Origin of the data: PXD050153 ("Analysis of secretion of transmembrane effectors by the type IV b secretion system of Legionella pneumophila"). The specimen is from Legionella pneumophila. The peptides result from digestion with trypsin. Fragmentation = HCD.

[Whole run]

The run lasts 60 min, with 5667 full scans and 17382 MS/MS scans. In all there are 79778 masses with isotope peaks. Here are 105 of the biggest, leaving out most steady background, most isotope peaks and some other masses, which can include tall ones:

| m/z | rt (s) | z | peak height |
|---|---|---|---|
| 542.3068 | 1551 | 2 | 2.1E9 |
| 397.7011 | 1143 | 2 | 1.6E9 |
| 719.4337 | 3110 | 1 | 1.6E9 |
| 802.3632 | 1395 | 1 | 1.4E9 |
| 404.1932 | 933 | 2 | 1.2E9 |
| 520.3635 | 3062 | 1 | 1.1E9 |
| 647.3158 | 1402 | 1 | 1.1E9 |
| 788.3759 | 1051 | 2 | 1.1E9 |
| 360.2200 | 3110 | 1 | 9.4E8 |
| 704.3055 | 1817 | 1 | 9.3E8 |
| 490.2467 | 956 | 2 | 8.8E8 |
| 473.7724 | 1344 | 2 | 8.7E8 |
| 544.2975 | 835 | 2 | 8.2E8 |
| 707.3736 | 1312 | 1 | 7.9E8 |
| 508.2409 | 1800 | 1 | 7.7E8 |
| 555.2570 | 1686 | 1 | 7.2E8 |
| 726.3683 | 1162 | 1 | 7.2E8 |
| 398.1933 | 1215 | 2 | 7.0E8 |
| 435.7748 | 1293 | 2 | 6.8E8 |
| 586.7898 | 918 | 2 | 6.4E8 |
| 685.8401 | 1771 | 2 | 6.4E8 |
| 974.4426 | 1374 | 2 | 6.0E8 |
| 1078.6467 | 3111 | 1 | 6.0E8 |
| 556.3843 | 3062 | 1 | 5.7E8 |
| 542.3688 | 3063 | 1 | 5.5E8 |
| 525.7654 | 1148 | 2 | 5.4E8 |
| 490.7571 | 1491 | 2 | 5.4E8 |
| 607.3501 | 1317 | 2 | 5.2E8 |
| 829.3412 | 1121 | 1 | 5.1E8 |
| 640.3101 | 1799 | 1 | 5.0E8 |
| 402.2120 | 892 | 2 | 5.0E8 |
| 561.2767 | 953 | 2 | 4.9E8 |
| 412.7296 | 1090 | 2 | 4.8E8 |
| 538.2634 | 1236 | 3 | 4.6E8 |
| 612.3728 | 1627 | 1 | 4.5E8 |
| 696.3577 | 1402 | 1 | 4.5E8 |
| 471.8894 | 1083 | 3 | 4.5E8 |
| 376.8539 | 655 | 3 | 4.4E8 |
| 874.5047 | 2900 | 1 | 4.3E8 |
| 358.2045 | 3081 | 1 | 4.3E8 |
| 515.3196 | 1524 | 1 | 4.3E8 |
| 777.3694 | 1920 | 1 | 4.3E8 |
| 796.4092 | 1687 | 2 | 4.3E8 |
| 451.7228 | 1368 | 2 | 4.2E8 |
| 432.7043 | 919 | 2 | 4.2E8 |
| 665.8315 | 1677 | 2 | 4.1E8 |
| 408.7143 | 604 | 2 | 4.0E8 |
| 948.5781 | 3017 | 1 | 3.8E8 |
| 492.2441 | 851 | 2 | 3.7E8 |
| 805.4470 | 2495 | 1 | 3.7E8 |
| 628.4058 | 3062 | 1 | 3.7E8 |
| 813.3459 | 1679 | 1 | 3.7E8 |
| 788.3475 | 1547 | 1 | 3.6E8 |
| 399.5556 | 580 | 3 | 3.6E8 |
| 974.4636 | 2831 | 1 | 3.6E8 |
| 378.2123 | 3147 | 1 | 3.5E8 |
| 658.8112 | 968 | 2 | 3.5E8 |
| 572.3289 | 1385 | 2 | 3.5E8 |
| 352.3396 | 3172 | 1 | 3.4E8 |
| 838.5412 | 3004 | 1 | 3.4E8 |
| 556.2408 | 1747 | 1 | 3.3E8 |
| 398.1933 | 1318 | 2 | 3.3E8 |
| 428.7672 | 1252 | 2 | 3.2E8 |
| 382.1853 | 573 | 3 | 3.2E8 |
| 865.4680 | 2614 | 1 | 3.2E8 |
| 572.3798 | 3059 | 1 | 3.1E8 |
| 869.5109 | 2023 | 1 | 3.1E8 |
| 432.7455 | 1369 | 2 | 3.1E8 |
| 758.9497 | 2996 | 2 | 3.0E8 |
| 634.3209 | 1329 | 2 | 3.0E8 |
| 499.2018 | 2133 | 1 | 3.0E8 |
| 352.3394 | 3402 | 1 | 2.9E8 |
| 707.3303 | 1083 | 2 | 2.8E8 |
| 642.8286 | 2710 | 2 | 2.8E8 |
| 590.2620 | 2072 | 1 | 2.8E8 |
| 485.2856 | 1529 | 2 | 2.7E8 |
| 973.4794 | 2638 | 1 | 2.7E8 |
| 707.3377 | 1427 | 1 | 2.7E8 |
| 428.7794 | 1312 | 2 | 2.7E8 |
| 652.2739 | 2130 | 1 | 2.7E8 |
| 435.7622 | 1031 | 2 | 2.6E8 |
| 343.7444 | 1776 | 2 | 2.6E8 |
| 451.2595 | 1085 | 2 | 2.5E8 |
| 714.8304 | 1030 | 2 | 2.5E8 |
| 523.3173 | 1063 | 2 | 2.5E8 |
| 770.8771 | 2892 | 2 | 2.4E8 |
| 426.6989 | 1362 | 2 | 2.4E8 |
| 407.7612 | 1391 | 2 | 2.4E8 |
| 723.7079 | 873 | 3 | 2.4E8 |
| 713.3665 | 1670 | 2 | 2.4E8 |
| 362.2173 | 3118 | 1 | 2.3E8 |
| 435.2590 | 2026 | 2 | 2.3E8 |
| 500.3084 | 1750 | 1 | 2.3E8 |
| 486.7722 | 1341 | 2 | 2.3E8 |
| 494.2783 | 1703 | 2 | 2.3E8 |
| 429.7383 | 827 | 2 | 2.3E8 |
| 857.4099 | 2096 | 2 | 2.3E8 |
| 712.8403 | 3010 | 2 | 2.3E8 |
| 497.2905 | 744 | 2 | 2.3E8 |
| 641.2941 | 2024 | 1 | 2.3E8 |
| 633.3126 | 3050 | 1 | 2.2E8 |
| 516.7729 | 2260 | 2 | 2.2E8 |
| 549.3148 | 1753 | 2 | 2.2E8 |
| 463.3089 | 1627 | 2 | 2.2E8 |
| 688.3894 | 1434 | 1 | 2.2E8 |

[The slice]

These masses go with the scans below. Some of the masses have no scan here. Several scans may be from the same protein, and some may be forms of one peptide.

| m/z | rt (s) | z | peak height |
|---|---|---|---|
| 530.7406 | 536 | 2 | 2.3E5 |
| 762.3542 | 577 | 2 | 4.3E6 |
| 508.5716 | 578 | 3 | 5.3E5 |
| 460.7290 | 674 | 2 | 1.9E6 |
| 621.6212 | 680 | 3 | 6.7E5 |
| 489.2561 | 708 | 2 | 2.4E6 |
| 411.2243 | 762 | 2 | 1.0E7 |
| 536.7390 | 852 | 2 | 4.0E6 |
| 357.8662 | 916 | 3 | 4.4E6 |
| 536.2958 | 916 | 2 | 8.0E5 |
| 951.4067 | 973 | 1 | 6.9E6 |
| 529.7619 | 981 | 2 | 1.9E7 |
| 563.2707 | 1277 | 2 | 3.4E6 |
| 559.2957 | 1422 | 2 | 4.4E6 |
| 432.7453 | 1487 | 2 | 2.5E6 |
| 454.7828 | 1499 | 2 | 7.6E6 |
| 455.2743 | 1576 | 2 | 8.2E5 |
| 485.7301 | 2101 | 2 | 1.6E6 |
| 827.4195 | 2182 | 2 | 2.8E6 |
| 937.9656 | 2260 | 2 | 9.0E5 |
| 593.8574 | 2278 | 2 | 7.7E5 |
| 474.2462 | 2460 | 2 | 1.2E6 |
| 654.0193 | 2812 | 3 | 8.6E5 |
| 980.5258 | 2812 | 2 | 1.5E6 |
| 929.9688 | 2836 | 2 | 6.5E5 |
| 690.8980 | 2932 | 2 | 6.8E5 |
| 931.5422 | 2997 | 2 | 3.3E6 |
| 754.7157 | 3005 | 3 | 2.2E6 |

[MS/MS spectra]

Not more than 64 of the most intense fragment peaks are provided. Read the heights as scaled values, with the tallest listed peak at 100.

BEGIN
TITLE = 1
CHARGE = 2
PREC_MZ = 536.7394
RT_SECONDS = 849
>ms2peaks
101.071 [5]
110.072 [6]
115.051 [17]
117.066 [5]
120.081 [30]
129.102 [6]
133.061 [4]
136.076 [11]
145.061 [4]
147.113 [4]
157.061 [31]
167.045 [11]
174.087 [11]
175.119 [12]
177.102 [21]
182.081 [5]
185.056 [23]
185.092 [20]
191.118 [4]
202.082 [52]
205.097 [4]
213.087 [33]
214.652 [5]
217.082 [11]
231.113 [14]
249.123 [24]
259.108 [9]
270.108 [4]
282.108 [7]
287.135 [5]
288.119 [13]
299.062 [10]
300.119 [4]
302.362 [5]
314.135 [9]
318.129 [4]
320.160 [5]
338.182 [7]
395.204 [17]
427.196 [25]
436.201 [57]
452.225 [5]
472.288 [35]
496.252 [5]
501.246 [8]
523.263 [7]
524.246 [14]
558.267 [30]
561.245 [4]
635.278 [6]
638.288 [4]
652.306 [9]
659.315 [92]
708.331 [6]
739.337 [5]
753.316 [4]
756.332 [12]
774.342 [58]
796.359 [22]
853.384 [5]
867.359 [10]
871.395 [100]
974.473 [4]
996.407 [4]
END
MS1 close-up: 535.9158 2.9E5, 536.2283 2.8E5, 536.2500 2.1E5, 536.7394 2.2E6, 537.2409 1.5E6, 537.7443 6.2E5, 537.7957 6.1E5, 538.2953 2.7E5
Fragment ions: y1 +R 175.119, y2 +Y 338.182, y3 +G 395.204, y4 +E 524.246, y5 +Q 652.306, y6 +S 739.337, y7 +G 796.359, y5-NH3 635.278, b2-H2O 259.108, a2 249.123, immonium Q 101.071, immonium F 120.081, immonium Y 136.076
Top hit: EFGSQEGYR, 99%
From: Transcription antitermination protein NusB (nusB, Q5X720)

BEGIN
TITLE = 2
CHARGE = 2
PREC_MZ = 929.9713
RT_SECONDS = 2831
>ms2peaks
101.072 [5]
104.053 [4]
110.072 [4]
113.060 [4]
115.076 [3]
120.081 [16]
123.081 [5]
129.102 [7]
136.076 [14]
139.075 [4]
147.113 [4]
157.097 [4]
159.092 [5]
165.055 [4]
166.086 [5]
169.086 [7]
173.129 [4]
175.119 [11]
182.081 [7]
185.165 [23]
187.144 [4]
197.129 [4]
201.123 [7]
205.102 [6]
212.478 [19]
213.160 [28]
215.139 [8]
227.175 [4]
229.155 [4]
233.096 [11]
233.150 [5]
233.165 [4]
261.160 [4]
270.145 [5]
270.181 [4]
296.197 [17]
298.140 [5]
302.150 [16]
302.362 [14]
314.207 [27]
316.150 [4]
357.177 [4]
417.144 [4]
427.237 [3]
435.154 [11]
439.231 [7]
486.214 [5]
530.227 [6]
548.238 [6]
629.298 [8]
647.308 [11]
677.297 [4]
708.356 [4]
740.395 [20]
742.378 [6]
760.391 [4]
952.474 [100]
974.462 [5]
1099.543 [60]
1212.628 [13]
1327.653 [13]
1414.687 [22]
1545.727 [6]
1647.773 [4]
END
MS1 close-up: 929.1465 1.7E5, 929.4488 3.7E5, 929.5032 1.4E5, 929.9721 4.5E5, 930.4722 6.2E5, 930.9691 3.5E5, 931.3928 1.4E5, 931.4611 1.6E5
Fragment ions: y1 +R 175.119, y3 +TY 439.231, y6 +STI 740.395, y8 +PD 952.474, y9 +F 1099.543, y10 +I 1212.628, y11 +D 1327.653, y12 +S 1414.687, y13 +M 1545.727, b2 +VL 213.160, b3 +T 314.207, b6 +MSD 647.308, b7 +I 760.391, b3-H2O 296.197, b4-H2O 427.237, b6-H2O 629.298, b7-H2O 742.378, a2 185.165, LT-CO internal 187.144, LT-H2O internal 197.129, TM-CO internal 205.102, LT internal 215.139, TM internal 233.096, IF-CO internal 233.165, IF internal 261.160, SDI-H2O internal 298.140, SDI internal 316.150, TMSD internal 435.154, immonium M 104.053, immonium F 120.081, immonium Y 136.076
Top hit: VLTMSDIFPDSTITYR, 99%
From: DUF2165 domain-containing protein (JBK99_06435, A0AAN5Q299)

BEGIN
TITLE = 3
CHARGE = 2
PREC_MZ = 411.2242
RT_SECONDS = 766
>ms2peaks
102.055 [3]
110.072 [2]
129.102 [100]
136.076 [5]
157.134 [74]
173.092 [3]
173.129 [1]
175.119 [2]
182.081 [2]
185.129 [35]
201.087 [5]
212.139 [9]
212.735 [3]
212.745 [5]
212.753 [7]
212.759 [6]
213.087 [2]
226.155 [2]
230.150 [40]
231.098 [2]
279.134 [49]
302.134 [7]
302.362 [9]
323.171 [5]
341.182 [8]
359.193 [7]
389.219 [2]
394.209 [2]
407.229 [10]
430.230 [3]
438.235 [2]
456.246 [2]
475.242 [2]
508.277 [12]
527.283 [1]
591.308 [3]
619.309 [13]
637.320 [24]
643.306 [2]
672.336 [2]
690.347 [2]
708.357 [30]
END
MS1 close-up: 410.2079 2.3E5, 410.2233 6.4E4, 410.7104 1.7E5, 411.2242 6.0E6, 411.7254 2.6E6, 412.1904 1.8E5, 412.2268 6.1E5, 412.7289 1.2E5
Fragment ions: y4 508.277, y5 +E 637.320, y6 +A 708.357, b2 +LA 185.129, y1-H2O 129.102, y2-H2O 230.150, y5-H2O 619.309, y6-H2O 690.347, a2 157.134, AE-CO internal 173.092, AE internal 201.087, immonium E 102.055
Top hit: LAEIM[+15.9949]TK, 40%
From: Patatin-like phospholipase family protein (JBJ86_04145, A0AAN5PG17), if the peptide is right

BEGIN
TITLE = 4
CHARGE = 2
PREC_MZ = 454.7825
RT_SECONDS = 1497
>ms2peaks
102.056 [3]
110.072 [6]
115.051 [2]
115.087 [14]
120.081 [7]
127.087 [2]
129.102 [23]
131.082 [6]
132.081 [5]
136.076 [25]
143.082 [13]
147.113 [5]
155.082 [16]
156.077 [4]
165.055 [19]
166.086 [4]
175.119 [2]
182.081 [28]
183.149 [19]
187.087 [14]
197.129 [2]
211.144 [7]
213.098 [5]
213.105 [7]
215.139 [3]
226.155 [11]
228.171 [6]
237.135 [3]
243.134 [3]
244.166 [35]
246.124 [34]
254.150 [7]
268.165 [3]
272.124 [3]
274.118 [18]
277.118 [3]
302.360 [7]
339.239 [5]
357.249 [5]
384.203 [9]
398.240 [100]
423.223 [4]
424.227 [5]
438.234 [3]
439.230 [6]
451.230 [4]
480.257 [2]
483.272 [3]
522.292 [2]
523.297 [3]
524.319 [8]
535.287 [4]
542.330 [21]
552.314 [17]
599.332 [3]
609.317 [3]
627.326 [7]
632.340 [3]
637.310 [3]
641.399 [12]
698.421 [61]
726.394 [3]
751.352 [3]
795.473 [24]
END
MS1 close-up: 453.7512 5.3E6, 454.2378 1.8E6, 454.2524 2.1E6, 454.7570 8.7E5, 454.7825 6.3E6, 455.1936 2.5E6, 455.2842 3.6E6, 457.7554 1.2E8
Fragment ions: y1 +K 147.113, y2 +P 244.166, y3 +L 357.249, y5 +GQ 542.330, y6 +V 641.399, y7 +G 698.421, y8 +P 795.473, y8++ 398.240, b2 +LP 211.144, b3 +G 268.165, b6 +VGQ 552.314, y1-H2O 129.102, y2-H2O 226.155, y3-H2O 339.239, b6-NH3 535.287, a2 183.149, a6 524.319, PG-CO internal 127.087, PG internal 155.082, PGV internal 254.150, PGVGQ internal 439.230
Top hit: LPGVGQLPK, 99%
From: Signal recognition particle protein (ffh, Q5ZYH2)

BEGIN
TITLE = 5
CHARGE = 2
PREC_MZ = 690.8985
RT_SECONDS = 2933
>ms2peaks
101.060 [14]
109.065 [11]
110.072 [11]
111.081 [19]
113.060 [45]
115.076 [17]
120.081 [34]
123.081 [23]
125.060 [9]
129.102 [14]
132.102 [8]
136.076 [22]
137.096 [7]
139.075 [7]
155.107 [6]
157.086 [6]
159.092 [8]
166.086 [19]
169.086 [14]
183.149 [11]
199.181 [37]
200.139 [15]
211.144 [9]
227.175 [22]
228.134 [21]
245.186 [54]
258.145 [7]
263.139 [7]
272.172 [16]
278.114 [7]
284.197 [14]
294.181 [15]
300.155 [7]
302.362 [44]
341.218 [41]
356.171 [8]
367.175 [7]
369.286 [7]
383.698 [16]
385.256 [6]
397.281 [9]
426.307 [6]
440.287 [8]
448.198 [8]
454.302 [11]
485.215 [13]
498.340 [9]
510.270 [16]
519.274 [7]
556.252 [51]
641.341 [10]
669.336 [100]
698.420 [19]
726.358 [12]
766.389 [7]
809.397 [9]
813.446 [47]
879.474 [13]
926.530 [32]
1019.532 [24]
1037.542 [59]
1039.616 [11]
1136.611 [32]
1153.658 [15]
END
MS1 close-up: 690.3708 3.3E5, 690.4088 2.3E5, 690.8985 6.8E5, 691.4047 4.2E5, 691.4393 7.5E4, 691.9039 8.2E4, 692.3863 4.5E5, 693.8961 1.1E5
Fragment ions: y1 +L 132.102, y2 +I 245.186, b3 +AFH 356.171, b4 +E 485.215, b5 +A 556.252, b6 +L 669.336, b7 +P 766.389, b7++ 383.698, b8 +L 879.474, b10 +TG 1037.542, b10++ 519.274, b11 +V 1136.611, y2-H2O 227.175, b10-H2O 1019.532, b10-H2O++ 510.270, a6 641.341, TGV internal 258.145, immonium H 110.072, immonium F 120.081
Top hit: AFHEALPLTGVIL, 99%
From: Signal recognition particle protein (ffh, Q5ZYH2)

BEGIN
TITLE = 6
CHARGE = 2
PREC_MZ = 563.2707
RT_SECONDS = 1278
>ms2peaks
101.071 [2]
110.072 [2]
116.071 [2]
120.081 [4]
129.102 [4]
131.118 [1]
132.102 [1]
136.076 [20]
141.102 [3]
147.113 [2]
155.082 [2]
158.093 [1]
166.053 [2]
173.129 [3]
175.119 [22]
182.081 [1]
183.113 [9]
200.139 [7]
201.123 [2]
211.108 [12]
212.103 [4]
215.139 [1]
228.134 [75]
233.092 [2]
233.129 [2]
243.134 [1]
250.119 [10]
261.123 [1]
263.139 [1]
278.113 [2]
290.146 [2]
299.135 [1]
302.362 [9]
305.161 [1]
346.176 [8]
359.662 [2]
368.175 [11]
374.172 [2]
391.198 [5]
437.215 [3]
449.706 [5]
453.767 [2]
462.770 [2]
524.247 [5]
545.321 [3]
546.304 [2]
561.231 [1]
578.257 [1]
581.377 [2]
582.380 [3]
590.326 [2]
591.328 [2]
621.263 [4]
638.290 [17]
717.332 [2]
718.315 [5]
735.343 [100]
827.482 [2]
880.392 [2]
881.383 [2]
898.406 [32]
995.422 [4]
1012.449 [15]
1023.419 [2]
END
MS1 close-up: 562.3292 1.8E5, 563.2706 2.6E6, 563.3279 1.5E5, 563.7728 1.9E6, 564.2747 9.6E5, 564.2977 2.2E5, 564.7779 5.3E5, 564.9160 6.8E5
Fragment ions: y1 +R 175.119, y2 +D 290.146, y3 +F 437.215, y4 +S 524.247, y5 +N 638.290, y6 +P 735.343, y6++ 368.175, y7 +Y 898.406, y7++ 449.706, y8 +N 1012.449, b2 +IN 228.134, b3 +Y 391.198, y1-NH3 158.093, y5-NH3 621.263, y6-H2O 717.332, y6-NH3 718.315, y6-NH3++ 359.662, y7-H2O 880.392, y7-NH3 881.383, y8-NH3 995.422, b2-NH3 211.108, b3-NH3 374.172, a2 200.139, PN internal 212.103, YP-CO internal 233.129, NY-CO internal 250.119, YP internal 261.123, NY internal 278.113, PNS internal 299.135, PNSFD internal 561.231, immonium F 120.081, immonium Y 136.076
Top hit: INYPNSFDR, 99%
From: Lipoprotein (lssA, Q83XL0)

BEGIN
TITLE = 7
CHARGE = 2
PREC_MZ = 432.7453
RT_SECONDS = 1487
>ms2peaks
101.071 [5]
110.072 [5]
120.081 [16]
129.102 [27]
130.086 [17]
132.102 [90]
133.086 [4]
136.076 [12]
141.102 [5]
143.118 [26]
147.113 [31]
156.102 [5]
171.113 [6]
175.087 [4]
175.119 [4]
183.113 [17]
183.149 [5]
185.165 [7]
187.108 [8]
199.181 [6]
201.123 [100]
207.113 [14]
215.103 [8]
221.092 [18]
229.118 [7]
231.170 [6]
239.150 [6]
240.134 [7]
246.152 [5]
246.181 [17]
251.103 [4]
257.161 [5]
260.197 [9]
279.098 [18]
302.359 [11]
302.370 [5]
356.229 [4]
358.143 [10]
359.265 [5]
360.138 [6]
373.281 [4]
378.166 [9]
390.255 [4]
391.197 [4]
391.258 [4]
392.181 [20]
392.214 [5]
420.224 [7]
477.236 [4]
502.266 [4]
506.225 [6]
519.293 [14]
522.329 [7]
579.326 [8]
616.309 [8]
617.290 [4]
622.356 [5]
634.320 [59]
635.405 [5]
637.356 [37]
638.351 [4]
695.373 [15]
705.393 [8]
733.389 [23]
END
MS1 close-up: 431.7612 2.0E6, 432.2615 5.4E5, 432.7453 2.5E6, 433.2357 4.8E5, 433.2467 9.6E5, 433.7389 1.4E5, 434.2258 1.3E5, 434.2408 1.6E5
Fragment ions: y1 +L 132.102, y2 +V 231.170, b2 +KQ 257.161, b3 +Y 420.224, b4 +V 519.293, b5 +D 634.320, b6 +V 733.389, b2-H2O 239.150, b2-NH3 240.134, b4-NH3 502.266, b5-H2O 616.309, b5-NH3 617.290, a6 705.393, YVD internal 378.166, QYV internal 391.197, YVDV internal 477.236, QYVD internal 506.225, immonium Q 101.071, immonium Y 136.076
Top hit: KQYVDVL, 98%
From: Signal recognition particle protein (ffh, Q5ZYH2)

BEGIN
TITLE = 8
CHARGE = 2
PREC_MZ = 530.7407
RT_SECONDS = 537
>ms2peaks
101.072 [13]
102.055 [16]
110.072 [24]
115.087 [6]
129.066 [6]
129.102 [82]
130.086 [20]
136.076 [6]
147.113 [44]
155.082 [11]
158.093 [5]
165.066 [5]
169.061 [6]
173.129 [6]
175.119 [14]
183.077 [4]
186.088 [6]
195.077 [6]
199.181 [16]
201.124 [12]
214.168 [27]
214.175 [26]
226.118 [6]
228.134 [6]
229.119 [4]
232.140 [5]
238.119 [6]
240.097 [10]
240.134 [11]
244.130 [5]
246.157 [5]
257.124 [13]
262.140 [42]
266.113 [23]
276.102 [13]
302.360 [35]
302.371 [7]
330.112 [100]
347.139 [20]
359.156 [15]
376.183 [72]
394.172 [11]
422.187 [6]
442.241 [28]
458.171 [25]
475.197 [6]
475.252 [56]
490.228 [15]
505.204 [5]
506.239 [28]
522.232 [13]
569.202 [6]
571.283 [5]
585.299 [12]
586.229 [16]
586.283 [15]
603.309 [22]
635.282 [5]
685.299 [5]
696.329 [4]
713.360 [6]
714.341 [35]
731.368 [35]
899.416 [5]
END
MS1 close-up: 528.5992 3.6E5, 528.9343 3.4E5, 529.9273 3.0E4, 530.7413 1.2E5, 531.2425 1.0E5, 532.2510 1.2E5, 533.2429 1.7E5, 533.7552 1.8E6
Fragment ions: y1 +K 147.113, y2 +D 262.140, y3 +N 376.183, y4 +V 475.252, y5 +Q 603.309, y6 +Q 731.368, b2 +[-17.0265]-QA 183.077, b3 +M[+15.9949] 330.112, b4 +Q 458.171, b5 +Q 586.229, b6 +V 685.299, y1-H2O 129.102, y1-NH3 130.086, y2-H2O 244.130, y3-NH3 359.156, y5-H2O 585.299, y5-NH3 586.283, y6-H2O 713.360, y6-NH3 714.341, b2-H2O 165.066, b3-CH4SO 266.113, b4-CH4SO 394.172, b5-NH3 569.202, a2 155.082, p-NH3++ 522.232, QV internal 228.134, QQ internal 257.124, M[+15.9949]Q internal 276.102, AM[+15.9949]Q internal 347.139, AM[+15.9949]QQ internal 475.197, immonium Q 101.072
Top hit: [-17.0265]-QAM[+15.9949]QQVNDK, 99%
From: Signal recognition particle protein (ffh, Q5ZYH2)

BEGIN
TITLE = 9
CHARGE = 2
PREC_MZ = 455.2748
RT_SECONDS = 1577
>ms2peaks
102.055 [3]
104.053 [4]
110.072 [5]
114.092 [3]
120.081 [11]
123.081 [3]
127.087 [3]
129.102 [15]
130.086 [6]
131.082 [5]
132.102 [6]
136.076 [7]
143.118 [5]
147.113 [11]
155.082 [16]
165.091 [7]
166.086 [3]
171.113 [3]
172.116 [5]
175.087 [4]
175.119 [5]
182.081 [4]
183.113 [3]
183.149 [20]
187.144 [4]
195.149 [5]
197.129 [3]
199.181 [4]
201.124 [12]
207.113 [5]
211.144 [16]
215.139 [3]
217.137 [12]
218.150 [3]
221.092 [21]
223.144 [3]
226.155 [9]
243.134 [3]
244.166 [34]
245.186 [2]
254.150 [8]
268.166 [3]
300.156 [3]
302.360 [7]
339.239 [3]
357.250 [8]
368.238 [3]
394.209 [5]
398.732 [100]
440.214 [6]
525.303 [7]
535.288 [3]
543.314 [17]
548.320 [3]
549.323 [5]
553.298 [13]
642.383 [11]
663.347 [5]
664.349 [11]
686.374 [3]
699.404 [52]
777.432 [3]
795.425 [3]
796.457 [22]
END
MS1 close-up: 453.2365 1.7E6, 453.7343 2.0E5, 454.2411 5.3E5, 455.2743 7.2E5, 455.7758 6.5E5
Compared with scan 4, the neutral mass is about 0.98 Da heavier. The peaks in common include that scan's b2, b3, y1, y2 and y3. Moved by the same mass: scan 4's b6 to 553.298, y5 to 543.314, y6 to 642.383, y7 to 699.404, y8 to 796.457.
Fragment ions: y1 +K 147.113, y2 +P 244.166, y3 +L 357.250, y5 +GQ[+0.9840] 543.314, y6 +V 642.383, y7 +G 699.404, y8 +P 796.457, y8++ 398.732, b2 +LP 211.144, b3 +G 268.166, b6 +VGQ[+0.9840] 553.298, y1-H2O 129.102, y1-NH3 130.086, y2-H2O 226.155, y3-H2O 339.239, b6-H2O 535.288, a2 183.149, a6 525.303, PG-CO internal 127.087, PG internal 155.082, Q[+0.9840]L-CO internal 215.139, Q[+0.9840]L internal 243.134, PGV internal 254.150, GQ[+0.9840]L internal 300.156, PGVGQ[+0.9840] internal 440.214
Top hit: LPGVGQ[+0.9840]LPK, 98%
From: Signal recognition particle protein (ffh, Q5ZYH2)

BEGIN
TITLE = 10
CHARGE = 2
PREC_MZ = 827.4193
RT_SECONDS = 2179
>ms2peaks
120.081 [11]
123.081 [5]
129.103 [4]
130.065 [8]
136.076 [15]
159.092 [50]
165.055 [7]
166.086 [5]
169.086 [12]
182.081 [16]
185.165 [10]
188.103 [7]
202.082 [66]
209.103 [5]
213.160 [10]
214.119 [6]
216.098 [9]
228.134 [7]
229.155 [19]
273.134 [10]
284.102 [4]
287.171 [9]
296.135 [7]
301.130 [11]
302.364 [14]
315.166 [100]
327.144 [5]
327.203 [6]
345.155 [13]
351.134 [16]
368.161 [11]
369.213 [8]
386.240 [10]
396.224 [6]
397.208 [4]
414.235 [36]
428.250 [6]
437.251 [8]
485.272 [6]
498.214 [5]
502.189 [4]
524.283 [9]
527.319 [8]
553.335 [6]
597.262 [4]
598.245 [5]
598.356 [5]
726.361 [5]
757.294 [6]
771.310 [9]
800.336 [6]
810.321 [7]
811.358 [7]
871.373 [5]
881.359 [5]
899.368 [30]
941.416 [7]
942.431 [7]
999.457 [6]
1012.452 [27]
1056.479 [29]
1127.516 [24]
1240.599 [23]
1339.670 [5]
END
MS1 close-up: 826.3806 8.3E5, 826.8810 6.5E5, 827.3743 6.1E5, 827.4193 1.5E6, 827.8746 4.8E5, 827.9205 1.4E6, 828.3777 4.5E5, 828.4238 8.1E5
Fragment ions: none
Top hit: no peptide assigned

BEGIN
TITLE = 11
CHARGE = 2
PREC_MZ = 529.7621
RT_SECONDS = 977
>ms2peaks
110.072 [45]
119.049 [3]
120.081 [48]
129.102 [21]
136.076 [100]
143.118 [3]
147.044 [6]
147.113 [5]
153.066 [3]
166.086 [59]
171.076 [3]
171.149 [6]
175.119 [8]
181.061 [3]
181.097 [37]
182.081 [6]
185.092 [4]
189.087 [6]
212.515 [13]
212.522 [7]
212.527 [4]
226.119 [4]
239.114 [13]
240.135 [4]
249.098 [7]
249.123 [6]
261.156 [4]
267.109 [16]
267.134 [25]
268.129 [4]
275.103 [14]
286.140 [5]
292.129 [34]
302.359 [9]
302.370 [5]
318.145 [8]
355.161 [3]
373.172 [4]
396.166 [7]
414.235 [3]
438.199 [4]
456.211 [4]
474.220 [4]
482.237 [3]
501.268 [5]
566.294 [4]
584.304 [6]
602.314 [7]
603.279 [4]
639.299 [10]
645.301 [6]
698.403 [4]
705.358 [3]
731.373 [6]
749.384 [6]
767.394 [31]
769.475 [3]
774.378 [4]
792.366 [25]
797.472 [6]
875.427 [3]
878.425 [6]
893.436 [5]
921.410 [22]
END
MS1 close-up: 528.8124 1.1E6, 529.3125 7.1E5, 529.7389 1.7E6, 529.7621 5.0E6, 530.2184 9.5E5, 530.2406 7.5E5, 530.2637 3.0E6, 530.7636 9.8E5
Fragment ions: y1 +F 166.086, y2 +T 267.134, y6 639.299, y7 +K 767.394, b2 +YQ 292.129, b6 705.358, b8 +ST 893.436, y2-H2O 249.123, y7-H2O 749.384, y8-NH3 878.425, b2-NH3 275.103, b7-H2O 774.378, b8-H2O 875.427, ST-H2O internal 171.076, PS internal 185.092, ST internal 189.087, PST-H2O internal 268.129, PST internal 286.140, PSTS internal 373.172, KPST internal 414.235, PSTST internal 474.220, immonium F 120.081, immonium Y 136.076
Top hit: YQKPSTSTF, 99%
From: Lipoprotein (lssA, Q83XL0)

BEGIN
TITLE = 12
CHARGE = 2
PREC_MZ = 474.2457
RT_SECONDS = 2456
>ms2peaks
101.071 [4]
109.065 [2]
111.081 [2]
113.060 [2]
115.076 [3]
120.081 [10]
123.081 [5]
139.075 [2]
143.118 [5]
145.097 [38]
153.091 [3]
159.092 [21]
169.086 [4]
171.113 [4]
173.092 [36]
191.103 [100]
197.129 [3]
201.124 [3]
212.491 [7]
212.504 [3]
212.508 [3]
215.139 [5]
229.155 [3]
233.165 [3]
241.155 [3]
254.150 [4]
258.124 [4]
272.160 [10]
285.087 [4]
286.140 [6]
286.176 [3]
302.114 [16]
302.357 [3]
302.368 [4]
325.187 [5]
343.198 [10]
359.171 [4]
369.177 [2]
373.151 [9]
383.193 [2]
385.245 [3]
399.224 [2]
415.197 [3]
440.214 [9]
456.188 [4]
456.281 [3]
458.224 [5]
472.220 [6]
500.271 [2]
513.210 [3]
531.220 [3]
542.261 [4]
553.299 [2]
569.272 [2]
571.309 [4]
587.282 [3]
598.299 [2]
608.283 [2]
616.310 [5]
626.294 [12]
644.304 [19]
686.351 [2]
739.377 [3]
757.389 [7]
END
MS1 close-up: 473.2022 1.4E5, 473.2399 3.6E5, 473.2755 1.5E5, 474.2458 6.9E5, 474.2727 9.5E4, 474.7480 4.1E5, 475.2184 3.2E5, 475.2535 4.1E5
Fragment ions: none
Top hit: not identified

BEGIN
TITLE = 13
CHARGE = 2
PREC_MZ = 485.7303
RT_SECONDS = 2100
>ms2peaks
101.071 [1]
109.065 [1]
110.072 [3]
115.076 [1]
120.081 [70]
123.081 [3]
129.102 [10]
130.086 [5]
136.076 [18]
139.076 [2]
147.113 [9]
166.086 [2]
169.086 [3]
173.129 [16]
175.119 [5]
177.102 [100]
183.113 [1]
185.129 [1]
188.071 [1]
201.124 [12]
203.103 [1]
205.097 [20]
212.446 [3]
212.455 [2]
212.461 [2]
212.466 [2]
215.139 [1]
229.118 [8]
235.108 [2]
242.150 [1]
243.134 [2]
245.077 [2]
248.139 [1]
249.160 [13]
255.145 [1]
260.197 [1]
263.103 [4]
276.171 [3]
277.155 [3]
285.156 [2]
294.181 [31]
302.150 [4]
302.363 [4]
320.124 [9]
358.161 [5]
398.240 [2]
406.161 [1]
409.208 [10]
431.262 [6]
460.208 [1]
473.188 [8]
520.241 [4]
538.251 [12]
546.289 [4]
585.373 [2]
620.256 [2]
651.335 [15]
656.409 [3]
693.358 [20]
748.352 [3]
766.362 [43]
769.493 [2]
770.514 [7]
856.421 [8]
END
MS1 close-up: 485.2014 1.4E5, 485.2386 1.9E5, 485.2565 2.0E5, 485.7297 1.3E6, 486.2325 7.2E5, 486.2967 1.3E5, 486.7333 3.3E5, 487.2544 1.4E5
Fragment ions: y1 +K 147.113, y2 +F 294.181, y3 +D 409.208, y4 +E 538.251, y5 +L 651.335, y6 +D 766.362, b2 +GF 205.097, b3 +D 320.124, y1-H2O 129.102, y1-NH3 130.086, y2-H2O 276.171, y2-NH3 277.155, y4-H2O 520.241, y6-H2O 748.352, a2 177.102, DL-CO internal 201.124, LE-CO internal 215.139, DL internal 229.118, FD-CO internal 235.108, LE internal 243.134, ED internal 245.077, FD internal 263.103, DLE internal 358.161, DLED internal 473.188, immonium F 120.081
Top hit: GFDLEDFK, 99%
From: Signal recognition particle protein (ffh, Q5ZYH2)

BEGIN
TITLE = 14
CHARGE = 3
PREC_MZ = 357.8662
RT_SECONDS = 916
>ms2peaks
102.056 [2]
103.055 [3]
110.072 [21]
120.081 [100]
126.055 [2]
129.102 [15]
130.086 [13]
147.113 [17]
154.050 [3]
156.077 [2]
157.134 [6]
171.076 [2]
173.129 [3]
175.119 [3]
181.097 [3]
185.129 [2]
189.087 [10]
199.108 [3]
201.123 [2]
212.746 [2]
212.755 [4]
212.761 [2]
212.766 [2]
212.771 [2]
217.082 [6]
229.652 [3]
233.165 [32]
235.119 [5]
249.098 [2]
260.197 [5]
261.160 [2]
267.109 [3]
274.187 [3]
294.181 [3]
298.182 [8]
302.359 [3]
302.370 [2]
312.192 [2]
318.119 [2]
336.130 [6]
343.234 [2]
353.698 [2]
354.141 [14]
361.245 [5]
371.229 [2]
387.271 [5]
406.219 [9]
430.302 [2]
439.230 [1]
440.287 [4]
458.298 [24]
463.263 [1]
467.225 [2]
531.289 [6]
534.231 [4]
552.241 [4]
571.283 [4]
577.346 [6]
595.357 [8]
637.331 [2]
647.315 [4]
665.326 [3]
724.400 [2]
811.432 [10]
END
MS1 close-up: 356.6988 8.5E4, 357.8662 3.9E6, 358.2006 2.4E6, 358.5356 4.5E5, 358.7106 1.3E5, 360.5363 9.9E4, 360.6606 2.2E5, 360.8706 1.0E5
Fragment ions: y1 +K 147.113, y2 +I 260.197, y3 +T 361.245, y4 +P 458.298, y4++ 229.652, y5 +H 595.357, y5++ 298.182, y6 +E 724.400, y7 +S 811.432, y7++ 406.219, b2 +FI 261.160, y1-H2O 129.102, y1-NH3 130.086, y3-H2O 343.234, y4-H2O 440.287, y5-H2O 577.346, y6-H2O++ 353.698, a2 233.165, IS-CO internal 173.129, PT-H2O internal 181.097, SE-CO internal 189.087, PT internal 199.108, IS internal 201.123, SE internal 217.082, HP internal 235.119, EH-H2O internal 249.098, EH internal 267.109, PTI-H2O internal 294.181, PTI internal 312.192, SEH-H2O internal 336.130, SEH internal 354.141, ISEH internal 467.225, immonium E 102.056, immonium H 110.072, immonium F 120.081
Top hit: FISEHPTIK, 99%
From: TerC family protein (JBJ86_03185, A0AAN5PG63)

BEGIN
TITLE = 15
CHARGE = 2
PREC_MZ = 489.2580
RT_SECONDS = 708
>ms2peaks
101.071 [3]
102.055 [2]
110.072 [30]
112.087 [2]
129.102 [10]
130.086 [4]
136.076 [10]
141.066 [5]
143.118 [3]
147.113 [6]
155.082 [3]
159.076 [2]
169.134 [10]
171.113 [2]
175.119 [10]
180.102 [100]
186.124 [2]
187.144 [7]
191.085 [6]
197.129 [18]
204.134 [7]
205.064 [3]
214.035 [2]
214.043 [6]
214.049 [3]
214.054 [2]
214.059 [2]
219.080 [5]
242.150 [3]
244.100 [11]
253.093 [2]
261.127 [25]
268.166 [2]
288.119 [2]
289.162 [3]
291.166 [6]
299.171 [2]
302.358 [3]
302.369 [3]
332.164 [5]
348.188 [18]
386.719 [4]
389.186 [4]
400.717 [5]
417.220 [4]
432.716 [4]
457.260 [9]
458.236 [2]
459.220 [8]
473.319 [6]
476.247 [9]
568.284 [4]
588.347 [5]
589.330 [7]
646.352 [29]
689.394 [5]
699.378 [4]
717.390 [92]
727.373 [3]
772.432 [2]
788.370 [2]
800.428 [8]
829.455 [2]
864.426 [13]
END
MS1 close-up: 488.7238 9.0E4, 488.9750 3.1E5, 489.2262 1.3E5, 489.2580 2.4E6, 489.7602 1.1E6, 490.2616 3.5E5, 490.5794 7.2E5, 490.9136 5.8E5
Fragment ions: y1 +K 147.113, y2 +G 204.134, y3 +S 291.166, y4 +G 348.188, y5 +Q 476.247, y6 +L 589.330, y7 +G 646.352, y8 +A 717.390, y9 +M[+15.9949] 864.426, y9++ 432.716, b2 +LM[+15.9949] 261.127, b3 +A 332.164, b4 +G 389.186, y1-H2O 129.102, y1-NH3 130.086, y2-H2O 186.124, y5-H2O 458.236, y5-NH3 459.220, y8-H2O 699.378, y9-CH4SO 800.428, y9-CH4SO++ 400.717, b2-CH4SO 197.129, b3-CH4SO 268.166, p-CH4SO++ 457.260, GL-CO internal 143.118, GL internal 171.113, M[+15.9949]A-CO internal 191.085, M[+15.9949]A internal 219.080, LQ internal 242.150, GLQ internal 299.171, immonium Q 101.071
Top hit: LM[+15.9949]AGLQGSGK, 99%
From: Signal recognition particle protein (ffh, Q5ZYH2)

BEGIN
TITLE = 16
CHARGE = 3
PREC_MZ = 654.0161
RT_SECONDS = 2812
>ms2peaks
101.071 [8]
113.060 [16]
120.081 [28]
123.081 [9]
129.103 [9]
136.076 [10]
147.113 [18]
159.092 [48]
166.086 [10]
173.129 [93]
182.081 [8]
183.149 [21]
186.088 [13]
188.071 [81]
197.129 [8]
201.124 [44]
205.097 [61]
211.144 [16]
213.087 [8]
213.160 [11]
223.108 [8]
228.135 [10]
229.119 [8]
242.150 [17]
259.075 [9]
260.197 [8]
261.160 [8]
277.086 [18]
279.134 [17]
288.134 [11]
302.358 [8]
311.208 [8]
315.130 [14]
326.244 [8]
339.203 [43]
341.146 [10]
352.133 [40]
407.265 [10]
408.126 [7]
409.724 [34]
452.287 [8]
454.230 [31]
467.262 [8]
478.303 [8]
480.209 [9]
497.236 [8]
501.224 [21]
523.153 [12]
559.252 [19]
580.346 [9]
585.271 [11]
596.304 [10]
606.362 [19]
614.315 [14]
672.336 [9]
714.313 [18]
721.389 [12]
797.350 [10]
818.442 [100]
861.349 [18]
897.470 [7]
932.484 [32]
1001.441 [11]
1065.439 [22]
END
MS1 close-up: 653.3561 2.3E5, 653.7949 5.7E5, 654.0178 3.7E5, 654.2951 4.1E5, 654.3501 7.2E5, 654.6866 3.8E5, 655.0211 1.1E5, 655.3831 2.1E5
Fragment ions: y1 +K 147.113, y2 +I 260.197, y3 +F 407.265, y4 +A 478.303, y5 +Q 606.362, y6 +D 721.389, y7 +P 818.442, y7++ 409.724, y8 +N 932.484, b2 +SL 201.124, b6 614.315, y1-H2O 129.103, b5-H2O 497.236, b6-H2O 596.304, b9-H2O 897.470, a2 173.129, GQE internal 315.130, PDQ internal 341.146, PDQAF internal 559.252, PDQAFI internal 672.336, immonium Q 101.071, immonium F 120.081
Top hit: SLGQEVLTSLNPDQAFIK, 99%
From: Signal recognition particle protein (ffh, Q5ZYH2)

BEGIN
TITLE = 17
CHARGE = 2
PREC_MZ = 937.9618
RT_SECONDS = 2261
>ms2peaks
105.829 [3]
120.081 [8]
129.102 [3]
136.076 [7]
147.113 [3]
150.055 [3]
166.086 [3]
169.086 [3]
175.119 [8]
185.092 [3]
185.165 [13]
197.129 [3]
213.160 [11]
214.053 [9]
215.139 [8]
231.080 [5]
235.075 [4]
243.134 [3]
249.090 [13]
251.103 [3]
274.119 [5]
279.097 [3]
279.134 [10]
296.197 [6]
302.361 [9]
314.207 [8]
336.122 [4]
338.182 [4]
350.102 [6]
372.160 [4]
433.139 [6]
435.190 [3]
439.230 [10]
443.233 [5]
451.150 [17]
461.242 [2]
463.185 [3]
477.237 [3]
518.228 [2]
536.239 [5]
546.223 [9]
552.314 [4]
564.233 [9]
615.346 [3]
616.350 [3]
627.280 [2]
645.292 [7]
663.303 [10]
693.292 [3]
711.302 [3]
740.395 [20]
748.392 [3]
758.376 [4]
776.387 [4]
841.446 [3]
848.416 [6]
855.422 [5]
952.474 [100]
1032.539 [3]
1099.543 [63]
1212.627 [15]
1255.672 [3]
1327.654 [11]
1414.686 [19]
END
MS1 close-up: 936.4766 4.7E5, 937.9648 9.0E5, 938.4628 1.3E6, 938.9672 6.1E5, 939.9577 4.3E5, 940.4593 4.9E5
Relative to scan 2, this peptide measures about 15.98 Da heavier. Shared peaks include that scan's y1, y3, y6, y8, y9, y10, y11 and y12. Moved by the same mass: that scan's b6 to 663.303, b7 to 776.387.
Fragment ions: y1 +R 175.119, y2 +Y 338.182, y3 +T 439.230, y4 +I 552.314, y6 +ST 740.395, y7 +D 855.422, y8 +P 952.474, y9 +F 1099.543, y10 +I 1212.627, y11 +D 1327.654, y12 +S 1414.686, b2 +VL 213.160, b3 +T 314.207, b4 +M[+15.9949] 461.242, b6 +SD 663.303, b7 +I 776.387, b3-H2O 296.197, b4-H2O 443.233, b6-H2O 645.292, b7-H2O 758.376, a2 185.165, a7 748.392, LT-H2O internal 197.129, LT internal 215.139, TM[+15.9949]-H2O internal 231.080, M[+15.9949]S internal 235.075, TM[+15.9949] internal 249.090, TM[+15.9949]S internal 336.122, M[+15.9949]SD internal 350.102, TM[+15.9949]SD internal 451.150, M[+15.9949]SDI internal 463.185, immonium F 120.081, immonium Y 136.076
Top hit: VLTM[+15.9949]SDIFPDSTITYR, 99%
From: DUF2165 domain-containing protein (JBK99_06435, A0AAN5Q299)

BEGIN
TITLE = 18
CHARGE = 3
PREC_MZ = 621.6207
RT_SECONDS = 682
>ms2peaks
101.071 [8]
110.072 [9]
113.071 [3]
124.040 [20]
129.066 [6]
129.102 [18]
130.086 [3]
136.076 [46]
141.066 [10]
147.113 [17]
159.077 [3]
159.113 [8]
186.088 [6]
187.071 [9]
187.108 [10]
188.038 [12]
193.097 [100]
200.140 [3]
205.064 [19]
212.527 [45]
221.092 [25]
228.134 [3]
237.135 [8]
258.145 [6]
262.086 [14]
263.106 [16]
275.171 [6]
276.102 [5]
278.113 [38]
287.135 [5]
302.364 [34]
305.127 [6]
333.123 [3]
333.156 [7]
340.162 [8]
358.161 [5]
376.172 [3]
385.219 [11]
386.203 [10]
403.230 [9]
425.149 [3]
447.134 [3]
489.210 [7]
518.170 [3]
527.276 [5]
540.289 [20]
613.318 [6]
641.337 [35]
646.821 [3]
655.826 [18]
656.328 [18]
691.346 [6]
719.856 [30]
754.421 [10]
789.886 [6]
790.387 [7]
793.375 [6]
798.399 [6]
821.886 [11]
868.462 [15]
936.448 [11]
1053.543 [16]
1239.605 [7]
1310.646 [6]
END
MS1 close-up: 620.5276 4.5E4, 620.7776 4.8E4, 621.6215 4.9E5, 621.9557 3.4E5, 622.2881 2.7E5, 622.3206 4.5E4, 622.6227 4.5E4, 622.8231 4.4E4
Fragment ions: y1 +K 147.113, y2 +Q 275.171, y3 +Q 403.230, y4 +H 540.289, y5 +T 641.337, y6 +I 754.421, y7 +N 868.462, y9 +GQ 1053.543, y9++ 527.276, y11 +GE 1239.605, y12 +A 1310.646, y12++ 655.826, y13++ +A 691.346, y14++ +G 719.856, y15++ +M[+15.9949] 793.375, y16++ +G 821.886, b2 +GY 221.092, b3 +G 278.113, b4 +M[+15.9949] 425.149, y1-H2O 129.102, y1-NH3 130.086, y2-NH3 258.145, y3-H2O 385.219, y3-NH3 386.203, y12-H2O++ 646.821, y16-CH4SO++ 789.886, b6-CH4SO 489.210, a2 193.097, GA internal 129.066, GE-CO internal 159.077, GQ internal 186.088, GE internal 187.071, NI-CO internal 200.140, GM[+15.9949] internal 205.064, NI internal 228.134, GM[+15.9949]G internal 262.086, M[+15.9949]GA internal 276.102, GM[+15.9949]GA internal 333.123, immonium Q 101.071, immonium H 110.072, immonium Y 136.076, y12++ isotope 656.328, y16-CH4SO++ isotope 790.387
Top hit: GYGM[+15.9949]GAAGEGQNITHQQK, 99%
From: Pyruvate dehydrogenase E1 component (aceE, A0A4V1ZI50)

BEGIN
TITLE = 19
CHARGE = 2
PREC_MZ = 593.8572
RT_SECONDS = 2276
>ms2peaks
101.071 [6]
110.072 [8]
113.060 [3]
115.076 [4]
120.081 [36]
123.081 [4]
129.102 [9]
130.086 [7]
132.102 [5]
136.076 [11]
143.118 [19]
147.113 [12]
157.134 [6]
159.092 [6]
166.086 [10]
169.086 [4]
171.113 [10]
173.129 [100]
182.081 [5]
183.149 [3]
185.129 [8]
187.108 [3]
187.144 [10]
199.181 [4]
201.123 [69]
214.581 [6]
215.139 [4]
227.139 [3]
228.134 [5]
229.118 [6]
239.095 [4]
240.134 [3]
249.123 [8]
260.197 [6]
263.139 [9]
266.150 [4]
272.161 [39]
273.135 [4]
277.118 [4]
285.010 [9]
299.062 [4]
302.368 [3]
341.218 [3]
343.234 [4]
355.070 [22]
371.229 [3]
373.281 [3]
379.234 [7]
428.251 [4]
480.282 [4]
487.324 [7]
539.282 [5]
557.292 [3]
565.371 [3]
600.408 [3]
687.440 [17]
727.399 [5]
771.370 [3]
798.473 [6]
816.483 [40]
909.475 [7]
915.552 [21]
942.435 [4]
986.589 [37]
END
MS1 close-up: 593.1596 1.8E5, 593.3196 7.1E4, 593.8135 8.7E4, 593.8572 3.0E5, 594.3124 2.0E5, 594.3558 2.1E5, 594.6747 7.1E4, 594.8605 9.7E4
Fragment ions: y1 +K 147.113, y2 +I 260.197, y3 +L 373.281, y4 +N 487.324, y5 +L 600.408, y6 +S 687.440, y7 +E 816.483, y8 +V 915.552, y9 +A 986.589, b2 +SL 201.123, b3 +A 272.161, b4 +V 371.229, y1-H2O 129.102, y1-NH3 130.086, y7-H2O 798.473, a2 173.129, a4 343.234, AV-CO internal 143.118, LA-CO internal 157.134, AV internal 171.113, LA internal 185.129, LN internal 228.134, VE internal 229.118, LNL internal 341.218, SLNL internal 428.251
Top hit: SLAVESLNLIK, 99%
From: TerC family protein (JBJ86_03185, A0AAN5PG63)

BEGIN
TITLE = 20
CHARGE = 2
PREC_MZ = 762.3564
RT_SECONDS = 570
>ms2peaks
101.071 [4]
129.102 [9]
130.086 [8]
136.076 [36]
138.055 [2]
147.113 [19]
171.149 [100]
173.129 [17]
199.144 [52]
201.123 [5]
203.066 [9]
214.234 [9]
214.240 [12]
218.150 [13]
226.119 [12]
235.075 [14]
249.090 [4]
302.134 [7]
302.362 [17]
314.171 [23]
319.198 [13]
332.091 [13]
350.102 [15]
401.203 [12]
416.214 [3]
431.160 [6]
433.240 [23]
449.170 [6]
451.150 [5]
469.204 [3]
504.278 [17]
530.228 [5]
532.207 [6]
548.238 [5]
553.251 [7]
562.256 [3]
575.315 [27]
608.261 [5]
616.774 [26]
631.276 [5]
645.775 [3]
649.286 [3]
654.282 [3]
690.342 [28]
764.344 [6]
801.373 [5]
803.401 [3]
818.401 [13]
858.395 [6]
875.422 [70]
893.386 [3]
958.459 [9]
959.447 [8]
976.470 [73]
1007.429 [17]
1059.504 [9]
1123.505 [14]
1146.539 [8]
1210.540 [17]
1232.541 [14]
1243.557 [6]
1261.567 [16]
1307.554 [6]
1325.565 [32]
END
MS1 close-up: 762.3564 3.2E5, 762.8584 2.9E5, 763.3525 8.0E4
Fragment ions: y1 +K 147.113, y2 +A 218.150, y3 +T 319.198, y4 +N 433.240, y5 +A 504.278, y6 +A 575.315, y7 +D 690.342, y8 +Q 818.401, y9 +G 875.422, y10 +T 976.470, y11 +M[+15.9949] 1123.505, y11++ 562.256, y12 +S 1210.540, y13 +D 1325.565, b2 +VV 199.144, b3 +D 314.171, b4 +S 401.203, b5 +M[+15.9949] 548.238, b6 +T 649.286, y1-H2O 129.102, y1-NH3 130.086, y2-NH3 201.123, y4-NH3 416.214, y8-NH3 801.373, y9-NH3 858.395, y10-H2O 958.459, y10-NH3 959.447, y11-CH4SO 1059.504, y11-H2O++ 553.251, y12-CH4SO 1146.539, y13-CH4SO 1261.567, y13-H2O 1307.554, y13-H2O++ 654.282, b5-H2O 530.228, b6-H2O 631.276, a2 171.149, DS internal 203.066, SM[+15.9949] internal 235.075, M[+15.9949]T internal 249.090, VDS internal 302.134, DSM[+15.9949]-H2O internal 332.091, DSM[+15.9949] internal 350.102, VDSM[+15.9949] internal 449.170, DSM[+15.9949]T internal 451.150, immonium Q 101.071
Top hit: VVDSM[+15.9949]TGQDAANTAK, 99%
From: Signal recognition particle protein (ffh, Q5ZYH2)

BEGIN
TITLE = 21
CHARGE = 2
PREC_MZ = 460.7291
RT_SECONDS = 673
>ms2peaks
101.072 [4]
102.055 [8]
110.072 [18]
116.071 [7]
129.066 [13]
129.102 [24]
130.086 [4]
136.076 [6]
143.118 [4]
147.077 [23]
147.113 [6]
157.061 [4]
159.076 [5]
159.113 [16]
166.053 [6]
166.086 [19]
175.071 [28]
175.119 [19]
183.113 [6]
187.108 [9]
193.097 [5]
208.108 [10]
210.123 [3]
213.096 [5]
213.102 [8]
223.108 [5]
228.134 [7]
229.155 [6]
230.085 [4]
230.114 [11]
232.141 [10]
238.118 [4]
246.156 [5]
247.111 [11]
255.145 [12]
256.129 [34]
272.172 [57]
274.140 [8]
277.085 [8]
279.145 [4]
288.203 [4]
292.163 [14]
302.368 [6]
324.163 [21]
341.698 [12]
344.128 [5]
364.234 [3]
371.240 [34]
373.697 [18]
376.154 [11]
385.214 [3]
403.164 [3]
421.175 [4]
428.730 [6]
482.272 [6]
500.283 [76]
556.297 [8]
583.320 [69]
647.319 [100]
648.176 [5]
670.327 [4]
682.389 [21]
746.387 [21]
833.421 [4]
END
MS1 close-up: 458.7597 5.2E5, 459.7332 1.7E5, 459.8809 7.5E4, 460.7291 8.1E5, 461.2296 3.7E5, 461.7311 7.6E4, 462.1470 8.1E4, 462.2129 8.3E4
Fragment ions: none
Top hit: no peptide assigned

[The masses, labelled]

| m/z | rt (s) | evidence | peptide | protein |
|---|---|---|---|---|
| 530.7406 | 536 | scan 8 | [-17.0265]-QAM[+15.9949]QQVNDK | ffh |
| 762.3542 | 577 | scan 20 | VVDSM[+15.9949]TGQDAANTAK | ffh |
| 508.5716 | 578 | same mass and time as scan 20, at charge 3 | VVDSM[+15.9949]TGQDAANTAK | ffh |
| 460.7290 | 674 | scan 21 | no label | - |
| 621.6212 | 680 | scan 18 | GYGM[+15.9949]GAAGEGQNITHQQK | aceE |
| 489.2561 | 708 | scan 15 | LM[+15.9949]AGLQGSGK | ffh |
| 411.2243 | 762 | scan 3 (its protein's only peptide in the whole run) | LAEIM[+15.9949]TK (only a guess) | Patatin-like phospholipase family protein (A0AAN5PG17), if the peptide is right (rests on one peptide) |
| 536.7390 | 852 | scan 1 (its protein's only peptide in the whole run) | EFGSQEGYR | nusB (rests on one peptide) |
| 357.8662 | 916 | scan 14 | FISEHPTIK | TerC family protein (A0AAN5PG63) |
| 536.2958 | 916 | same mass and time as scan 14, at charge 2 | FISEHPTIK | TerC family protein (A0AAN5PG63) |
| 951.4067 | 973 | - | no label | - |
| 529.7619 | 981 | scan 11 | YQKPSTSTF | lssA |
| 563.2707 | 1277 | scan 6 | INYPNSFDR | lssA |
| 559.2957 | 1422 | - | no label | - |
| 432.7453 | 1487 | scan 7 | KQYVDVL | ffh |
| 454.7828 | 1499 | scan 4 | LPGVGQLPK | ffh |
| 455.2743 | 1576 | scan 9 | LPGVGQ[+0.9840]LPK | ffh |
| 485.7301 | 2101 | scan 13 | GFDLEDFK | ffh |
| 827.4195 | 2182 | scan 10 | no label | - |
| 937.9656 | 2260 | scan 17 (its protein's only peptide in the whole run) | VLTM[+15.9949]SDIFPDSTITYR | DUF2165 domain-containing protein (A0AAN5Q299) (rests on one peptide) |
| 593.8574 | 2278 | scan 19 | SLAVESLNLIK | TerC family protein (A0AAN5PG63) |
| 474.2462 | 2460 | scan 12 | no label | - |
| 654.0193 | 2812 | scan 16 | SLGQEVLTSLNPDQAFIK | ffh |
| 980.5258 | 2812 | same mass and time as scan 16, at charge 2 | SLGQEVLTSLNPDQAFIK | ffh |
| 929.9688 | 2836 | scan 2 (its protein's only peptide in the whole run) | VLTMSDIFPDSTITYR | DUF2165 domain-containing protein (A0AAN5Q299) (rests on one peptide) |
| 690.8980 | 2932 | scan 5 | AFHEALPLTGVIL | ffh |
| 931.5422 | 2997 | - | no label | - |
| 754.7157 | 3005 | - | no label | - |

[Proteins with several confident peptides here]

- Scans 4, 5, 7, 8, 9, 13, 15, 16 and 20: 8 peptides of Signal recognition particle protein (ffh, Q5ZYH2). These scans cover residues 59-76, 104-113, 181-187, 220-247, 328-335 and 354-371 of its 458 residues.
- Scans 6 and 11: 2 peptides of Lipoprotein (lssA, Q83XL0). These scans cover residues 140-148 and 208-216 of its 243 residues.
- Scans 14 and 19: 2 peptides of TerC family protein (JBJ86_03185, A0AAN5PG63). These scans cover residues 178-186 and 221-231 of its 243 residues.